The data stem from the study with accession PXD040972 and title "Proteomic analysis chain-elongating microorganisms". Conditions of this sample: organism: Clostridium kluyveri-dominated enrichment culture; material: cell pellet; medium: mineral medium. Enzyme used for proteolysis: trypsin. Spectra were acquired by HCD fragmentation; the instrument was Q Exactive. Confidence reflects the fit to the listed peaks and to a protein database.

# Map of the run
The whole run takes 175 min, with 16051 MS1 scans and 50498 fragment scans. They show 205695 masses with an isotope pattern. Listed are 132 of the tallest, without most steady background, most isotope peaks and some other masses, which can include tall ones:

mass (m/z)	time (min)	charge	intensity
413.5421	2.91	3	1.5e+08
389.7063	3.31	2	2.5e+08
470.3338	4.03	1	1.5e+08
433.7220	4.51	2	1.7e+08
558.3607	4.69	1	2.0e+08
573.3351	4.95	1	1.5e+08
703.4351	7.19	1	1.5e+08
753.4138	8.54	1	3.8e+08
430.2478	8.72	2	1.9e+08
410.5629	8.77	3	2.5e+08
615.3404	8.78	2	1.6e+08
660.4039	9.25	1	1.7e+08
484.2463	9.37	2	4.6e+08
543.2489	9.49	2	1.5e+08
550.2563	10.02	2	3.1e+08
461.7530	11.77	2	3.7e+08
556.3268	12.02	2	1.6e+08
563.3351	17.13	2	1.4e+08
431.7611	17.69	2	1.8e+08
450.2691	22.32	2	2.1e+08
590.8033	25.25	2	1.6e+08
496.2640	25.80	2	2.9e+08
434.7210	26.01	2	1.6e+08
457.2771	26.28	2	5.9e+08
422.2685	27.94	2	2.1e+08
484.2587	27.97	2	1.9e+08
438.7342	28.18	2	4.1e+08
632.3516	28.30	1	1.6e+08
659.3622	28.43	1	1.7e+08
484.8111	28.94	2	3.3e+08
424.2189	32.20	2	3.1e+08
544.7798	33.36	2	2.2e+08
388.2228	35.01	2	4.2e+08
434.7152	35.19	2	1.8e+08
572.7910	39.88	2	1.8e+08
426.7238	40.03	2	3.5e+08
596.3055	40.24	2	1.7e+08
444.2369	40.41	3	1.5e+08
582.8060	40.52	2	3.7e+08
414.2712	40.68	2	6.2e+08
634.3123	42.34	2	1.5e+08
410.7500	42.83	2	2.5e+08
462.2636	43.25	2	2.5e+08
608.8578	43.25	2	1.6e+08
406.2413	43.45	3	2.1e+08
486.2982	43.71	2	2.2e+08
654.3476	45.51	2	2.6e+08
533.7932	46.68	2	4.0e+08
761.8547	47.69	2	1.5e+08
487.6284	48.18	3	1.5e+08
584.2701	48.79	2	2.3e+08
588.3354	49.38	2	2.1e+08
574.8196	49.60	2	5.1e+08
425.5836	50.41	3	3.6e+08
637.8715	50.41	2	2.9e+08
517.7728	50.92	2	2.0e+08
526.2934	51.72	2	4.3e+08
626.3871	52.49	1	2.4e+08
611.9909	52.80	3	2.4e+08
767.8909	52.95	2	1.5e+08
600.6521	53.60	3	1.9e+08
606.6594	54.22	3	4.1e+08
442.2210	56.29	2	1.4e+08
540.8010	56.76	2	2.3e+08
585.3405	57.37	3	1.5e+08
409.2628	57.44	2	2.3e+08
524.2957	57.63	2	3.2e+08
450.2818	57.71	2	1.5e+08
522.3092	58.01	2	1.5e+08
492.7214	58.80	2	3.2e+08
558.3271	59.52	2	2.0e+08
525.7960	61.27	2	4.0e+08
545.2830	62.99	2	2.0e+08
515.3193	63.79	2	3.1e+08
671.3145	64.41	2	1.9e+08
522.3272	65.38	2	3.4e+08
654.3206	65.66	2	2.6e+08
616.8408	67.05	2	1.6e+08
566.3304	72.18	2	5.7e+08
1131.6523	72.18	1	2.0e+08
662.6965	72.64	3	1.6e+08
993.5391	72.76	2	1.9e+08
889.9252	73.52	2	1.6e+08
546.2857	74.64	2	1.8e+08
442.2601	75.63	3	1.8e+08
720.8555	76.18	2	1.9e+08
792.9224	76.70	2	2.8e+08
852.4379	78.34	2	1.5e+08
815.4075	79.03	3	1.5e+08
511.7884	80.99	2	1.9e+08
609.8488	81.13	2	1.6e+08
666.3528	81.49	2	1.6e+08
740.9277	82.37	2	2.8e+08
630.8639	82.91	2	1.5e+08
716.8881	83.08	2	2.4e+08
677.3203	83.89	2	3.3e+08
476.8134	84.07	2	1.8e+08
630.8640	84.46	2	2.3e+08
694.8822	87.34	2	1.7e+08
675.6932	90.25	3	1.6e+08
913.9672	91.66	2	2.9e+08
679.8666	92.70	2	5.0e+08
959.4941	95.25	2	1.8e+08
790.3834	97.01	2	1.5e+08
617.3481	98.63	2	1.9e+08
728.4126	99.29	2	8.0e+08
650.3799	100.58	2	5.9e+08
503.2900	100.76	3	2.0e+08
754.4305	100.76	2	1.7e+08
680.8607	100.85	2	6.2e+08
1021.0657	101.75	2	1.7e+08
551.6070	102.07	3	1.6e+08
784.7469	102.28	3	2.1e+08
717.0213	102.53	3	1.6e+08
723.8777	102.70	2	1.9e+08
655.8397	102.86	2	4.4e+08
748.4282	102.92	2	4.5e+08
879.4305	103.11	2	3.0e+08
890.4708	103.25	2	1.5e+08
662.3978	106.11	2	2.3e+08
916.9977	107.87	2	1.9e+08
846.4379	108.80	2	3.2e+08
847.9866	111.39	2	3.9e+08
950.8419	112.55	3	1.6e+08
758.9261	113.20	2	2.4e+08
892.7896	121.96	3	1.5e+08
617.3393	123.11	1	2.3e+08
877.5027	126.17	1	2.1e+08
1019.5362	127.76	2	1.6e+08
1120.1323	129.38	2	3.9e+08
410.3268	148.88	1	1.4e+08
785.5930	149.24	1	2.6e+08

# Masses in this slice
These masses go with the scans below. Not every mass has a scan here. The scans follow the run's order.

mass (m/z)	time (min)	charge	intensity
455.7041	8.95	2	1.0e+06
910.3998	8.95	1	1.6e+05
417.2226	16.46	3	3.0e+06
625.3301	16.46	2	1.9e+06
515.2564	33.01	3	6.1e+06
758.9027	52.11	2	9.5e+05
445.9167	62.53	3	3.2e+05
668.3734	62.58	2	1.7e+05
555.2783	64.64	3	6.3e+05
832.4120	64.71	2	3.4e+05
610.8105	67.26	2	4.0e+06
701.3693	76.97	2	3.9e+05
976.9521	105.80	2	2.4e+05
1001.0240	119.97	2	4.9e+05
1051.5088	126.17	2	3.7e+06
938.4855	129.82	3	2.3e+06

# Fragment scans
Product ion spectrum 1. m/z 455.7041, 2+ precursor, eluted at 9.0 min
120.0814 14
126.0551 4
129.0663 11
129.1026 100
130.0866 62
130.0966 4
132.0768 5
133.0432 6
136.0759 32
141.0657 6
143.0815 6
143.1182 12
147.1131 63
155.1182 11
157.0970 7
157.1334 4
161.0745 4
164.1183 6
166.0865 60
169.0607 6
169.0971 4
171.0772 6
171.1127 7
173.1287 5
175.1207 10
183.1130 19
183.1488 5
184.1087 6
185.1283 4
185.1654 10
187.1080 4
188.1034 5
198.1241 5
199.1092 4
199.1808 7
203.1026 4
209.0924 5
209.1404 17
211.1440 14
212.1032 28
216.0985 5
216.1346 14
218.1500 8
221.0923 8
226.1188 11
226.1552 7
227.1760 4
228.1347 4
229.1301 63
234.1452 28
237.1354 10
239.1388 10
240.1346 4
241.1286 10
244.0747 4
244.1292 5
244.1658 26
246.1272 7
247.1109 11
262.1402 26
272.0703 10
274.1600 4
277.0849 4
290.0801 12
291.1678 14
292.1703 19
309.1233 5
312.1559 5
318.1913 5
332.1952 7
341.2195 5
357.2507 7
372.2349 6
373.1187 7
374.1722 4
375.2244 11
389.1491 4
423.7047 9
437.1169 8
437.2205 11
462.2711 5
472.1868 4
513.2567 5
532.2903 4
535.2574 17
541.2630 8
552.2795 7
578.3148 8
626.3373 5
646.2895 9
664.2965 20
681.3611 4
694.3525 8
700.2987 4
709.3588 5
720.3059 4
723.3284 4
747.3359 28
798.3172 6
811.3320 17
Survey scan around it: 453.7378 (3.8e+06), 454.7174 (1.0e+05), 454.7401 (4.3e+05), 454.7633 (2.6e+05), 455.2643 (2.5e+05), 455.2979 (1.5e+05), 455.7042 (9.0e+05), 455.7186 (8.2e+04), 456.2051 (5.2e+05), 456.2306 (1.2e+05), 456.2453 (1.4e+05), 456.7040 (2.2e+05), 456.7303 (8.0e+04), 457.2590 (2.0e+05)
Suggested sequence: VM(ox)EC(cam)IDK (very high)
Labelled peaks: y1-H2O 129.1026, y1-NH3 130.0866, C(cam) immonium 133.0432, y1 147.1131, b2-CH4SO 183.1130, y2-H2O 244.1292, b2 247.1109, y2 262.1402, b3-CH4SO 312.1559, y3 375.2244, int(C(cam)ID) 389.1491, precursor-CH4SO++ 423.7047, int(M(ox)EC(cam)) 437.1169, b4-CH4SO 472.1868, y4 535.2574, y5-H2O 646.2895, y5 664.2965, b6-CH4SO 700.2987, y6-CH4SO 747.3359, y6 811.3320

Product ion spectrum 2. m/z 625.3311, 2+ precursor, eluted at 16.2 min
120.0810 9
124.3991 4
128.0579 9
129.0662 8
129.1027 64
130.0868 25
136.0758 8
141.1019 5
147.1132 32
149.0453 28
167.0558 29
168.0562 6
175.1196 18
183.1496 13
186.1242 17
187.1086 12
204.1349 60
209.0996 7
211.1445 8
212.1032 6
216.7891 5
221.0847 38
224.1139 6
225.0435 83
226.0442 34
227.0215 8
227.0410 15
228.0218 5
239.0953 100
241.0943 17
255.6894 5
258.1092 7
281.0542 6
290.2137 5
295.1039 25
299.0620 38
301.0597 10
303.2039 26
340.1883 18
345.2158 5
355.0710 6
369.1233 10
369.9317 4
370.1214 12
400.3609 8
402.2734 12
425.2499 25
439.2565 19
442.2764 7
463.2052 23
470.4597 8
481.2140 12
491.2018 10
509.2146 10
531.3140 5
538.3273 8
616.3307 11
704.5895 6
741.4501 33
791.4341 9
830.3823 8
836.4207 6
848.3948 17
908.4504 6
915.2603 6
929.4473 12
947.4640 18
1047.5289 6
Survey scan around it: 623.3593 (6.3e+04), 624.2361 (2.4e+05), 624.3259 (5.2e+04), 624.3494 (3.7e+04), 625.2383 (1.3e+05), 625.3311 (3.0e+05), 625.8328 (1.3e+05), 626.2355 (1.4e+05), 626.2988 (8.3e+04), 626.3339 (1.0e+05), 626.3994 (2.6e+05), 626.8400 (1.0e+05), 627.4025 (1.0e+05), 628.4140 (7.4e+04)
Suggested sequence: EQNHPIEVVGK (very high)
Labelled peaks: y1-H2O 129.1027, y1-NH3 130.0868, y1 147.1132, y2-H2O 186.1242, y2-NH3 187.1086, y2 204.1349, b2 258.1092, y3 303.2039, int(PIE) 340.1883, y4 402.2734, int(PIEV) 439.2565, a4 481.2140, b4-H2O 491.2018, b4 509.2146, y5 531.3140, int(PIEVV) 538.3273, precursor-H2O++ 616.3307, y7 741.4501, b7-H2O 830.3823, b7 848.3948, b8-H2O 929.4473, b8 947.4640

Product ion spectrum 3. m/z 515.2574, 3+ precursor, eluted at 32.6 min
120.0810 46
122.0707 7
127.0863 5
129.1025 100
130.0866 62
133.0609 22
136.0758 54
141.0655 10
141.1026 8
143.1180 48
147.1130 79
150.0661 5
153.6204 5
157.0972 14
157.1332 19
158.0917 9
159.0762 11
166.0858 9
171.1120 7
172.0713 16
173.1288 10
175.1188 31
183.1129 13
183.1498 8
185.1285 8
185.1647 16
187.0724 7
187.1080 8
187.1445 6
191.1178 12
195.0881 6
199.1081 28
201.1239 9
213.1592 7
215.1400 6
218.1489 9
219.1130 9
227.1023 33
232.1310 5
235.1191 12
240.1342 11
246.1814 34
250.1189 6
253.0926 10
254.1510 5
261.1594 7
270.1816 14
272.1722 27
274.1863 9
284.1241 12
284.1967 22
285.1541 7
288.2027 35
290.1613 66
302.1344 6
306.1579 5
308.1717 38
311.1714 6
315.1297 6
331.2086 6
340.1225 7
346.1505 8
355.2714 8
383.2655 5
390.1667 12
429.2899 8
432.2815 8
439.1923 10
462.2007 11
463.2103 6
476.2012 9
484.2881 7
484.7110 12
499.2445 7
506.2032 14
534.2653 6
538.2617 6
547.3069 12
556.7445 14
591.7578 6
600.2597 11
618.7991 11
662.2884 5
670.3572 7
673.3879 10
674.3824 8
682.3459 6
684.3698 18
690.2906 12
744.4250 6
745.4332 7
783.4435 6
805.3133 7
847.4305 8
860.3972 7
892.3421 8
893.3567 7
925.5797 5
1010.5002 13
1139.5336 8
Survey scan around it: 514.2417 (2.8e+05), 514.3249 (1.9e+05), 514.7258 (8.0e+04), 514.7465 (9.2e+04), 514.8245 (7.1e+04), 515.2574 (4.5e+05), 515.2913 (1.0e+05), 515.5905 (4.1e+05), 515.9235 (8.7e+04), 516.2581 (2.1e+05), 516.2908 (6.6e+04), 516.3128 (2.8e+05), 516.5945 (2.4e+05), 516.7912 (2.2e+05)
Suggested sequence: GIHPEYYHDSVVK (very high)
Labelled peaks: y1-H2O 129.1025, y1-NH3 130.0866, Y immonium 136.0758, a2 143.1180, y1 147.1130, b2 171.1120, y3++ 173.1288, y2 246.1814, int(DSV-H2O) 284.1241, b3-H2O 290.1613, int(DSV) 302.1344, b3 308.1717, int(HDS) 340.1225, int(PEY) 390.1667, y4 432.2815, int(HDSV) 439.1923, b5 534.2653, y5 547.3069, b9++ 556.7445, b10++ 600.2597, y10++ 618.7991, y6 684.3698, int(PEYYH) 690.2906, int(PEYYHD) 805.3133, y7 847.4305, b7 860.3972, y8 1010.5002, y9 1139.5336

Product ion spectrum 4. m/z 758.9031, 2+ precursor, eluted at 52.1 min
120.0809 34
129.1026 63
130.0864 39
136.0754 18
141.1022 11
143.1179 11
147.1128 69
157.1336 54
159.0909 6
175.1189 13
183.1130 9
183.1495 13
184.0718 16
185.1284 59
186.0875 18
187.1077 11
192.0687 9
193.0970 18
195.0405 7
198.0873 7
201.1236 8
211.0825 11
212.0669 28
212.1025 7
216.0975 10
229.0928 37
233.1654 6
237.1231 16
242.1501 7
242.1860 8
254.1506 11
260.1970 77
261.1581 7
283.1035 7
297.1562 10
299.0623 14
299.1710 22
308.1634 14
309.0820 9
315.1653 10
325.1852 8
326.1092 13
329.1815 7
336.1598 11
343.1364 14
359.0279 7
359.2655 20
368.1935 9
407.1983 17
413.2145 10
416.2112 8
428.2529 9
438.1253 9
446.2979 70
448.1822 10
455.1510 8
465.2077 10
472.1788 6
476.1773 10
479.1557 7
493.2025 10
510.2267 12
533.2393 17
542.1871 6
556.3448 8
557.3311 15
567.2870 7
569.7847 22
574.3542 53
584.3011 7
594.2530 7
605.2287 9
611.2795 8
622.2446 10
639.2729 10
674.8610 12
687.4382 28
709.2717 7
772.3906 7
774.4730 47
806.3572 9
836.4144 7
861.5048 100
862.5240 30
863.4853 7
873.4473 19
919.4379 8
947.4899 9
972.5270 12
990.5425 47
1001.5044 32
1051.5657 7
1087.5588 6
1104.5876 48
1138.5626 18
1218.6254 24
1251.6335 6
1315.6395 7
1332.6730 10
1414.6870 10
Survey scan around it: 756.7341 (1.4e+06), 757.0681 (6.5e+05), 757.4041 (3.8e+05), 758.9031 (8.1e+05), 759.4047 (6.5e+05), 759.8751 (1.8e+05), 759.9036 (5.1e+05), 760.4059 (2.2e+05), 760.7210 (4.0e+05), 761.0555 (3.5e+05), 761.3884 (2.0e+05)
Suggested sequence: LANNNESSIQSVIK (very high)
Labelled peaks: y1-H2O 129.1026, y1-NH3 130.0864, y1 147.1128, a2 157.1336, int(SI-H2O) 183.1130, b2 185.1284, int(AN) 186.0875, int(SV) 187.1077, int(QS-H2O) 198.0873, int(SI) 201.1236, int(QS) 216.0975, int(NN) 229.0928, int(IQ) 242.1501, y2-H2O 242.1860, y2 260.1970, int(QSV-H2O) 297.1562, b3 299.1710, int(QSV) 315.1653, int(SIQ) 329.1815, int(NNN) 343.1364, y3 359.2655, b4 413.2145, int(SSIQ) 416.2112, int(IQSV) 428.2529, y4 446.2979, int(NNNE) 472.1788, b5-NH3 510.2267, y5-H2O 556.3448, y5-NH3 557.3311, y5 574.3542, b6-NH3 639.2729, y6 687.4382, y7 774.4730, y8 861.5048, y9-H2O 972.5270, y9 990.5425, y10-NH3 1087.5588, y10 1104.5876, y11 1218.6254, y12-NH3 1315.6395, y12 1332.6730

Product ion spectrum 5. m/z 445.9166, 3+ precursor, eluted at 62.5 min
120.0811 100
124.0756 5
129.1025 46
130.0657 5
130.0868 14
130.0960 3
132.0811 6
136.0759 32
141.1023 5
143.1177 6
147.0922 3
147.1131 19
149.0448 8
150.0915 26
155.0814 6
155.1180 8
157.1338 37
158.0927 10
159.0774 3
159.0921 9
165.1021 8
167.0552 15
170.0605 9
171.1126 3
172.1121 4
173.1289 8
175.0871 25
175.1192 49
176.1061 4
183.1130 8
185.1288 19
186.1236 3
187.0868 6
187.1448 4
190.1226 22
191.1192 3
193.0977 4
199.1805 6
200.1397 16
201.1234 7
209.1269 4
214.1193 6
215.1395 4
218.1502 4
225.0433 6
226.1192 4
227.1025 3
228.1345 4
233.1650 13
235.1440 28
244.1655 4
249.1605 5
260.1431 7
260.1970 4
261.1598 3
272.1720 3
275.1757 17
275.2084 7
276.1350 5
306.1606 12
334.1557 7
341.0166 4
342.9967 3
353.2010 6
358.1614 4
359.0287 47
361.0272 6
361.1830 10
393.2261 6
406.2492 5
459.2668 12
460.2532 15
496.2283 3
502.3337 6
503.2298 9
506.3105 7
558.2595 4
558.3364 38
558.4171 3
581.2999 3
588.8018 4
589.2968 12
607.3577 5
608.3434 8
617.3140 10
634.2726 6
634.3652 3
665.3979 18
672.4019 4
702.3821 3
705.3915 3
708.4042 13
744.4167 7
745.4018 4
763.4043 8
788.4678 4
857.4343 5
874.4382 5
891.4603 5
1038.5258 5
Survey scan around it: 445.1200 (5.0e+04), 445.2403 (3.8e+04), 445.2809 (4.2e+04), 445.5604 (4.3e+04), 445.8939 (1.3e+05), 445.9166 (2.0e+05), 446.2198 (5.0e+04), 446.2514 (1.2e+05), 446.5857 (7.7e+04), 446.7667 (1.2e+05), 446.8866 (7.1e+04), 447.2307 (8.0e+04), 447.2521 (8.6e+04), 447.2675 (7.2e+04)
Suggested sequence: IALFQEEVMKK (very high)
Labelled peaks: F immonium 120.0811, y1-H2O 129.1025, y1-NH3 130.0868, y1 147.1131, a2 157.1338, b2 185.1288, y2 275.2084, int(EEV) 358.1614, y3 406.2492, int(ALFQ) 460.2532, y5 634.3652, b6 702.3821, y6 763.4043, y7-NH3 874.4382, y7 891.4603, y8 1038.5258

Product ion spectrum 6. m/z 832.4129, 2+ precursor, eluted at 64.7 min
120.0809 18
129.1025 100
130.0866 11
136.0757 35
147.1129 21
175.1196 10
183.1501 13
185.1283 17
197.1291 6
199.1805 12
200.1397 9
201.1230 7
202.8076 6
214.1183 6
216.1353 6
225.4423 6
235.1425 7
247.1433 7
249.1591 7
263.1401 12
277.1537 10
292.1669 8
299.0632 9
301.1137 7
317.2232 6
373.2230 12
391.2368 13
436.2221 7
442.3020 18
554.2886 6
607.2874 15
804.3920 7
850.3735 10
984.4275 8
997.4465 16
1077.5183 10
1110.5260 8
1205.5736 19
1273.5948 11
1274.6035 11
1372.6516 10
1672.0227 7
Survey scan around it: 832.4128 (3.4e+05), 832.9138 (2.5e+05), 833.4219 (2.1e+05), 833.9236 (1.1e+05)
Suggested sequence: KYVYLFNEGNASMK (very high)
Labelled peaks: F immonium 120.0809, y1-H2O 129.1025, y1-NH3 130.0866, Y immonium 136.0757, y1 147.1129, b2 292.1669, int(NEG) 301.1137, b3-H2O 373.2230, b3 391.2368, y4 436.2221, b4 554.2886, y6 607.2874, y8 850.3735, y9 997.4465, y10 1110.5260, y11 1273.5948, y11 iso1 1274.6035, y12 1372.6516

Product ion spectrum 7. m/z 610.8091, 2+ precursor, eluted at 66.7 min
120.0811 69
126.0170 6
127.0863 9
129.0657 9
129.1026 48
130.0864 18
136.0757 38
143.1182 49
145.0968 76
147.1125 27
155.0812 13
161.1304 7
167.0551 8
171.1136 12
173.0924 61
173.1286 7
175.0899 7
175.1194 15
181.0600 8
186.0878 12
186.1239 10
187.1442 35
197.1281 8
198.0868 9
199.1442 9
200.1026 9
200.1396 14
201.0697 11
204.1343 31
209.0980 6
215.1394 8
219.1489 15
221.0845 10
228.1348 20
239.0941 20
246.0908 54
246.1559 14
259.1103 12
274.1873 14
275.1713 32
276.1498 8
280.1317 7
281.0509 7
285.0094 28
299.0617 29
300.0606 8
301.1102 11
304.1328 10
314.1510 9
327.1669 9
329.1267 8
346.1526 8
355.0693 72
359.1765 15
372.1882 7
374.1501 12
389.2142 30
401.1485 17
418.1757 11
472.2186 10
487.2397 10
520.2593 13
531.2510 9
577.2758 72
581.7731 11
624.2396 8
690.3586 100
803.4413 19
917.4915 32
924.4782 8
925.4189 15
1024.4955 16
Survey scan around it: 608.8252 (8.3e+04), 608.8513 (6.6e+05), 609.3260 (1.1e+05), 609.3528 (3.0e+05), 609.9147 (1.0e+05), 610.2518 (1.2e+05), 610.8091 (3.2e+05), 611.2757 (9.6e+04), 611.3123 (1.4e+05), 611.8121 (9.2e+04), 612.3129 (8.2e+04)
Suggested sequence: TAMNILGMNAGK (very high)
Labelled peaks: y1-H2O 129.1026, y1-NH3 130.0864, a2 145.0968, y1 147.1125, b2-H2O 155.0812, b2 173.0924, y2-H2O 186.1239, y2 204.1343, y3 275.1713, b3 304.1328, int(MNI) 359.1765, y4-NH3 372.1882, int(GMNA) 374.1501, y4 389.2142, b4-NH3 401.1485, b4 418.1757, y5 520.2593, y6 577.2758, y7 690.3586, y8 803.4413, y9 917.4915

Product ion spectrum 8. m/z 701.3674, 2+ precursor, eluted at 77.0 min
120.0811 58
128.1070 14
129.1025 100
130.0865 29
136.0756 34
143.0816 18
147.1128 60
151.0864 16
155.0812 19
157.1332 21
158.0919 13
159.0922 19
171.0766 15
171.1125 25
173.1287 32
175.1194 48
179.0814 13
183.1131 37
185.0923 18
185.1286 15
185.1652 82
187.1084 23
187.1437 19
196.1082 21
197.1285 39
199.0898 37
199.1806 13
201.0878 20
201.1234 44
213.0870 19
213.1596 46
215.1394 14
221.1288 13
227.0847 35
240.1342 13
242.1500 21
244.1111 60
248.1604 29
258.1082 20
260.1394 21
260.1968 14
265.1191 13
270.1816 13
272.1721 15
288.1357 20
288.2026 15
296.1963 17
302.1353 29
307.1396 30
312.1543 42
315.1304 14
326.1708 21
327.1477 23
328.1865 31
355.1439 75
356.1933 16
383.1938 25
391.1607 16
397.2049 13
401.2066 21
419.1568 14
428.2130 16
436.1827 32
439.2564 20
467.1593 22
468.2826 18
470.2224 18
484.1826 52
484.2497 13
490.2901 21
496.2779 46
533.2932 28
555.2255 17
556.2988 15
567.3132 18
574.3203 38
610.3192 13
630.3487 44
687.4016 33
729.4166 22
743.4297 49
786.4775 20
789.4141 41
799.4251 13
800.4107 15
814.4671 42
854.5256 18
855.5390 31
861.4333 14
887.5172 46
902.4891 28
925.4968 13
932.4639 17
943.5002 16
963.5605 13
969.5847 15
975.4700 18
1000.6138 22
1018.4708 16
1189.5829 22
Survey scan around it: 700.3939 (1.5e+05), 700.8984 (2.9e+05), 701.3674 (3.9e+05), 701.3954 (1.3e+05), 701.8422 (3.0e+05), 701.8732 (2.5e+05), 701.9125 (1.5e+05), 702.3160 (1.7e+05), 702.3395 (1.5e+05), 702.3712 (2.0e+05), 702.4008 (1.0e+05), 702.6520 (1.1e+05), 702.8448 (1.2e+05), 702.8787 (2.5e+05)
Suggested sequence: IVDVDMPVTGDIK (high)
Labelled peaks: y1-H2O 129.1025, y1-NH3 130.0865, y1 147.1128, a2 185.1652, b2 213.1596, y2 260.1968, b3 328.1865, y5 533.2932, y7 729.4166, y11 1189.5829

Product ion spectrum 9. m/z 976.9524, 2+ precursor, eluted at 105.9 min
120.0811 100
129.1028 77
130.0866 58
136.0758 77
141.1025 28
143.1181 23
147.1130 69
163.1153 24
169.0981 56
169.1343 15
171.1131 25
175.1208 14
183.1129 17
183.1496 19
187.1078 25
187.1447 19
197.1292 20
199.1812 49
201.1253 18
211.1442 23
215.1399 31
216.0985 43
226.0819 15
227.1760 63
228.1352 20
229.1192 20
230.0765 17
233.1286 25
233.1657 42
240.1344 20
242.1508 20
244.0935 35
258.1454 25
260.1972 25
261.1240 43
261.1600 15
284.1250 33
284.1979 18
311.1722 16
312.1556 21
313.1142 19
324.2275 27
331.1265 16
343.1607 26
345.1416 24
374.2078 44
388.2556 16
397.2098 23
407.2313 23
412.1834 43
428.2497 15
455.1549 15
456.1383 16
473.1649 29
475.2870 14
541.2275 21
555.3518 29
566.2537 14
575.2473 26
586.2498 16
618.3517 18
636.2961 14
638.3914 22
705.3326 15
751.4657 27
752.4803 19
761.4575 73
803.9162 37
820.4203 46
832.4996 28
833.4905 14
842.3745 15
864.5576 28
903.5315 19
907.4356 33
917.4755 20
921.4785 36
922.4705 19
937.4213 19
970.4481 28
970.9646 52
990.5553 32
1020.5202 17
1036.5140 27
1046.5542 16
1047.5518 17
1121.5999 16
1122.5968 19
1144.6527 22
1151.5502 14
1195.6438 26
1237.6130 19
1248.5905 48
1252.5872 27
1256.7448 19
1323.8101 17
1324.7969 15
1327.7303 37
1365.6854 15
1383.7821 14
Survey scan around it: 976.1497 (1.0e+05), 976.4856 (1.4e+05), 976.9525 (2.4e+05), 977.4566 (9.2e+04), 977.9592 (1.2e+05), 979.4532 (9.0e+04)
Suggested sequence: LNDTNFPTIDWNDPYK (very high)
Labelled peaks: F immonium 120.0811, y1-H2O 129.1028, y1-NH3 130.0866, Y immonium 136.0758, y1 147.1130, b2 228.1352, b3 343.1607, y3 407.2313, b5-NH3 541.2275, y5 636.2961, b6 705.3326, y7 937.4213, y9 1151.5502, y10 1248.5905

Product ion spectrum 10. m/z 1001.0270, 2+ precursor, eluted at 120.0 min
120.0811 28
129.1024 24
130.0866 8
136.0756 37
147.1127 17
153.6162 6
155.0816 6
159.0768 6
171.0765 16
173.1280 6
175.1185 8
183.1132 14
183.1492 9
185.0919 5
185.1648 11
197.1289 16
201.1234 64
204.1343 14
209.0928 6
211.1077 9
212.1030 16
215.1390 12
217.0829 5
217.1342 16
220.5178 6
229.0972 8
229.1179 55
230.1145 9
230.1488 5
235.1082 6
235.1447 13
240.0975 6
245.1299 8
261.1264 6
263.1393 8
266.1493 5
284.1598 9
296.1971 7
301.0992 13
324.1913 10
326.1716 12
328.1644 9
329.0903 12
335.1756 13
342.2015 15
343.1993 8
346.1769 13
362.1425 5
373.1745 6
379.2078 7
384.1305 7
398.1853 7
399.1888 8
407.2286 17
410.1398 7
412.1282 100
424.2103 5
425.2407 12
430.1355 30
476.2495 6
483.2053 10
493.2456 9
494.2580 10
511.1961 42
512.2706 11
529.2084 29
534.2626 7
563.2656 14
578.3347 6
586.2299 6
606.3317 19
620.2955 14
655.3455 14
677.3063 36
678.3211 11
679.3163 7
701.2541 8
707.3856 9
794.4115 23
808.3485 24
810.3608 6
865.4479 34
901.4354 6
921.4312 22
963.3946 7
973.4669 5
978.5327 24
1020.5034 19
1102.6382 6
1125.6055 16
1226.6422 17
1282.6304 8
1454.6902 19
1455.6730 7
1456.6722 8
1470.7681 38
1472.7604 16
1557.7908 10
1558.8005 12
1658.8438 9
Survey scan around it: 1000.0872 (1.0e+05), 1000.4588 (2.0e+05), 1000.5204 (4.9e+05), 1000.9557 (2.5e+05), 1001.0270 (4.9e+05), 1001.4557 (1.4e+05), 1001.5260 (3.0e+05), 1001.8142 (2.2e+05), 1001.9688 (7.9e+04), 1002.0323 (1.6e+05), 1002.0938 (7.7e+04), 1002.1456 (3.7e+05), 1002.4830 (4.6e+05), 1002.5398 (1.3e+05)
Suggested sequence: EVITSPFTFLASTSC(cam)LVK via the M+1 peak (very high)
Labelled peaks: F immonium 120.0811, y1-H2O 129.1024, y1-NH3 130.0866, y1 147.1127, a2 201.1234, b2-H2O 211.1077, b2 229.1179, b3-H2O 324.1913, int(PFT-H2O) 328.1644, b3 342.2015, int(PFT) 346.1769, b4-H2O 425.2407, int(PFTF) 493.2456, b5-H2O 512.2706, y5 606.3317, y6 707.3856, y7 794.4115, y8 865.4479, y9 978.5327, y10 1125.6055, y11 1226.6422, y13 1470.7681, y14 1557.7908, y14 iso1 1558.8005, y15 1658.8438

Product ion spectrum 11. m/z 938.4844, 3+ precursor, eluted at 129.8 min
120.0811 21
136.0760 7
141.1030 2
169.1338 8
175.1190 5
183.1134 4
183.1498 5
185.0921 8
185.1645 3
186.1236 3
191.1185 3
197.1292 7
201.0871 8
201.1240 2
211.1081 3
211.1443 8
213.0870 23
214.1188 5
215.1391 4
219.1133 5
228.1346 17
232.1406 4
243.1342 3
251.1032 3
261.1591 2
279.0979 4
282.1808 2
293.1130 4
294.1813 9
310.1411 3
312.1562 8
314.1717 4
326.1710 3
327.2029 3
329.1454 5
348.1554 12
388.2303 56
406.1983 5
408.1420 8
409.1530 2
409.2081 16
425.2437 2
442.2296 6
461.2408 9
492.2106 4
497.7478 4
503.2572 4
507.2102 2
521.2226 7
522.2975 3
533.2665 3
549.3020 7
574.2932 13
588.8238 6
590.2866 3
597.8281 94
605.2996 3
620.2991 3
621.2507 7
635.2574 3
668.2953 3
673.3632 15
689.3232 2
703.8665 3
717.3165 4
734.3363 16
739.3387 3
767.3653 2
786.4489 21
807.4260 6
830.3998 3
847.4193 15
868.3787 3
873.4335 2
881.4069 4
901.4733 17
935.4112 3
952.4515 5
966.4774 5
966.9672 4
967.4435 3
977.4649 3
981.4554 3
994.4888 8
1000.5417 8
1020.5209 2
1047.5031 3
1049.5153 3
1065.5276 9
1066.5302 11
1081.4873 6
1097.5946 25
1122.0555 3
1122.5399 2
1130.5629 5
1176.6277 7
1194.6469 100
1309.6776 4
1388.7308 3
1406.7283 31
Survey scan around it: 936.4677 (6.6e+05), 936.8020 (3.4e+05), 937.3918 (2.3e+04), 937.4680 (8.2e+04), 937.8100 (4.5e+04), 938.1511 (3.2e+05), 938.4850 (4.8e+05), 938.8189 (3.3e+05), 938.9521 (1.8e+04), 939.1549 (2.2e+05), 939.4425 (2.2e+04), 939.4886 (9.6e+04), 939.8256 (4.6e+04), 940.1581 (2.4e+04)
Suggested sequence: INVDYEIFAEIVPDPPVDIVAN(deam)GVGR via the M+1 peak (high)
Labelled peaks: F immonium 120.0811, Y immonium 136.0760, int(VP-CO) 169.1338, y1 175.1190, int(PD-CO) 185.0921, int(NV-CO) 186.1236, int(FA-CO) 191.1185, int(VP) 197.1292, int(AE) 201.0871, b2-NH3 211.1081, int(PD) 213.0870, int(NV) 214.1188, int(EI-CO) 215.1391, int(FA) 219.1133, b2 228.1346, y2 232.1406, int(EI) 243.1342, int(DY-CO) 251.1032, int(IF) 261.1591, int(DY) 279.0979, int(YE) 293.1130, int(PPV) 294.1813, int(PDP) 310.1411, int(VPD) 312.1562, int(AEI) 314.1717, b3 327.2029, int(NVD) 329.1454, int(FAE) 348.1554, y4 388.2303, int(YEI) 406.1983, int(DYE) 408.1420, int(VPDP) 409.2081, b4 442.2296, int(EIFA) 461.2408, int(NVDY) 492.2106, y5 503.2572, int(VDYE) 507.2102, int(DYEI) 521.2226, y11++ 549.3020, y6 574.2932, y12-H2O++ 588.8238, y12++ 597.8281, b5 605.2996, y7 673.3632, y14++ 703.8665, b6-NH3 717.3165, b6 734.3363, y8 786.4489, b7-NH3 830.3998, b7 847.4193, y9 901.4733, b8-NH3 977.4649, b8 994.4888, y10 1000.5417, b9 1065.5276, b9 iso1 1066.5302, y11 1097.5946, y12-H2O 1176.6277, y12 1194.6469, y13 1309.6776, b12 1406.7283

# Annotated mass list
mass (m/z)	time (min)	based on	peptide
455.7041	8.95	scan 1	VM(ox)EC(cam)IDK
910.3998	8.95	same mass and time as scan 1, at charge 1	VM(ox)EC(cam)IDK
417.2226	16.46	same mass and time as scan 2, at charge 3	EQNHPIEVVGK
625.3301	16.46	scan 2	EQNHPIEVVGK
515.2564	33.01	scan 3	GIHPEYYHDSVVK
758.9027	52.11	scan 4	LANNNESSIQSVIK
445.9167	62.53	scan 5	IALFQEEVMKK
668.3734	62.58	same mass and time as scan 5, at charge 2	IALFQEEVMKK
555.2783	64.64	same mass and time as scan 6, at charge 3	KYVYLFNEGNASMK
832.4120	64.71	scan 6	KYVYLFNEGNASMK
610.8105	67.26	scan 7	TAMNILGMNAGK
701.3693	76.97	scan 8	IVDVDMPVTGDIK
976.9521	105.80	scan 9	LNDTNFPTIDWNDPYK
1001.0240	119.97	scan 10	EVITSPFTFLASTSC(cam)LVK via the M+1 peak
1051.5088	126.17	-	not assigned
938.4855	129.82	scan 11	INVDYEIFAEIVPDPPVDIVAN(deam)GVGR via the M+1 peak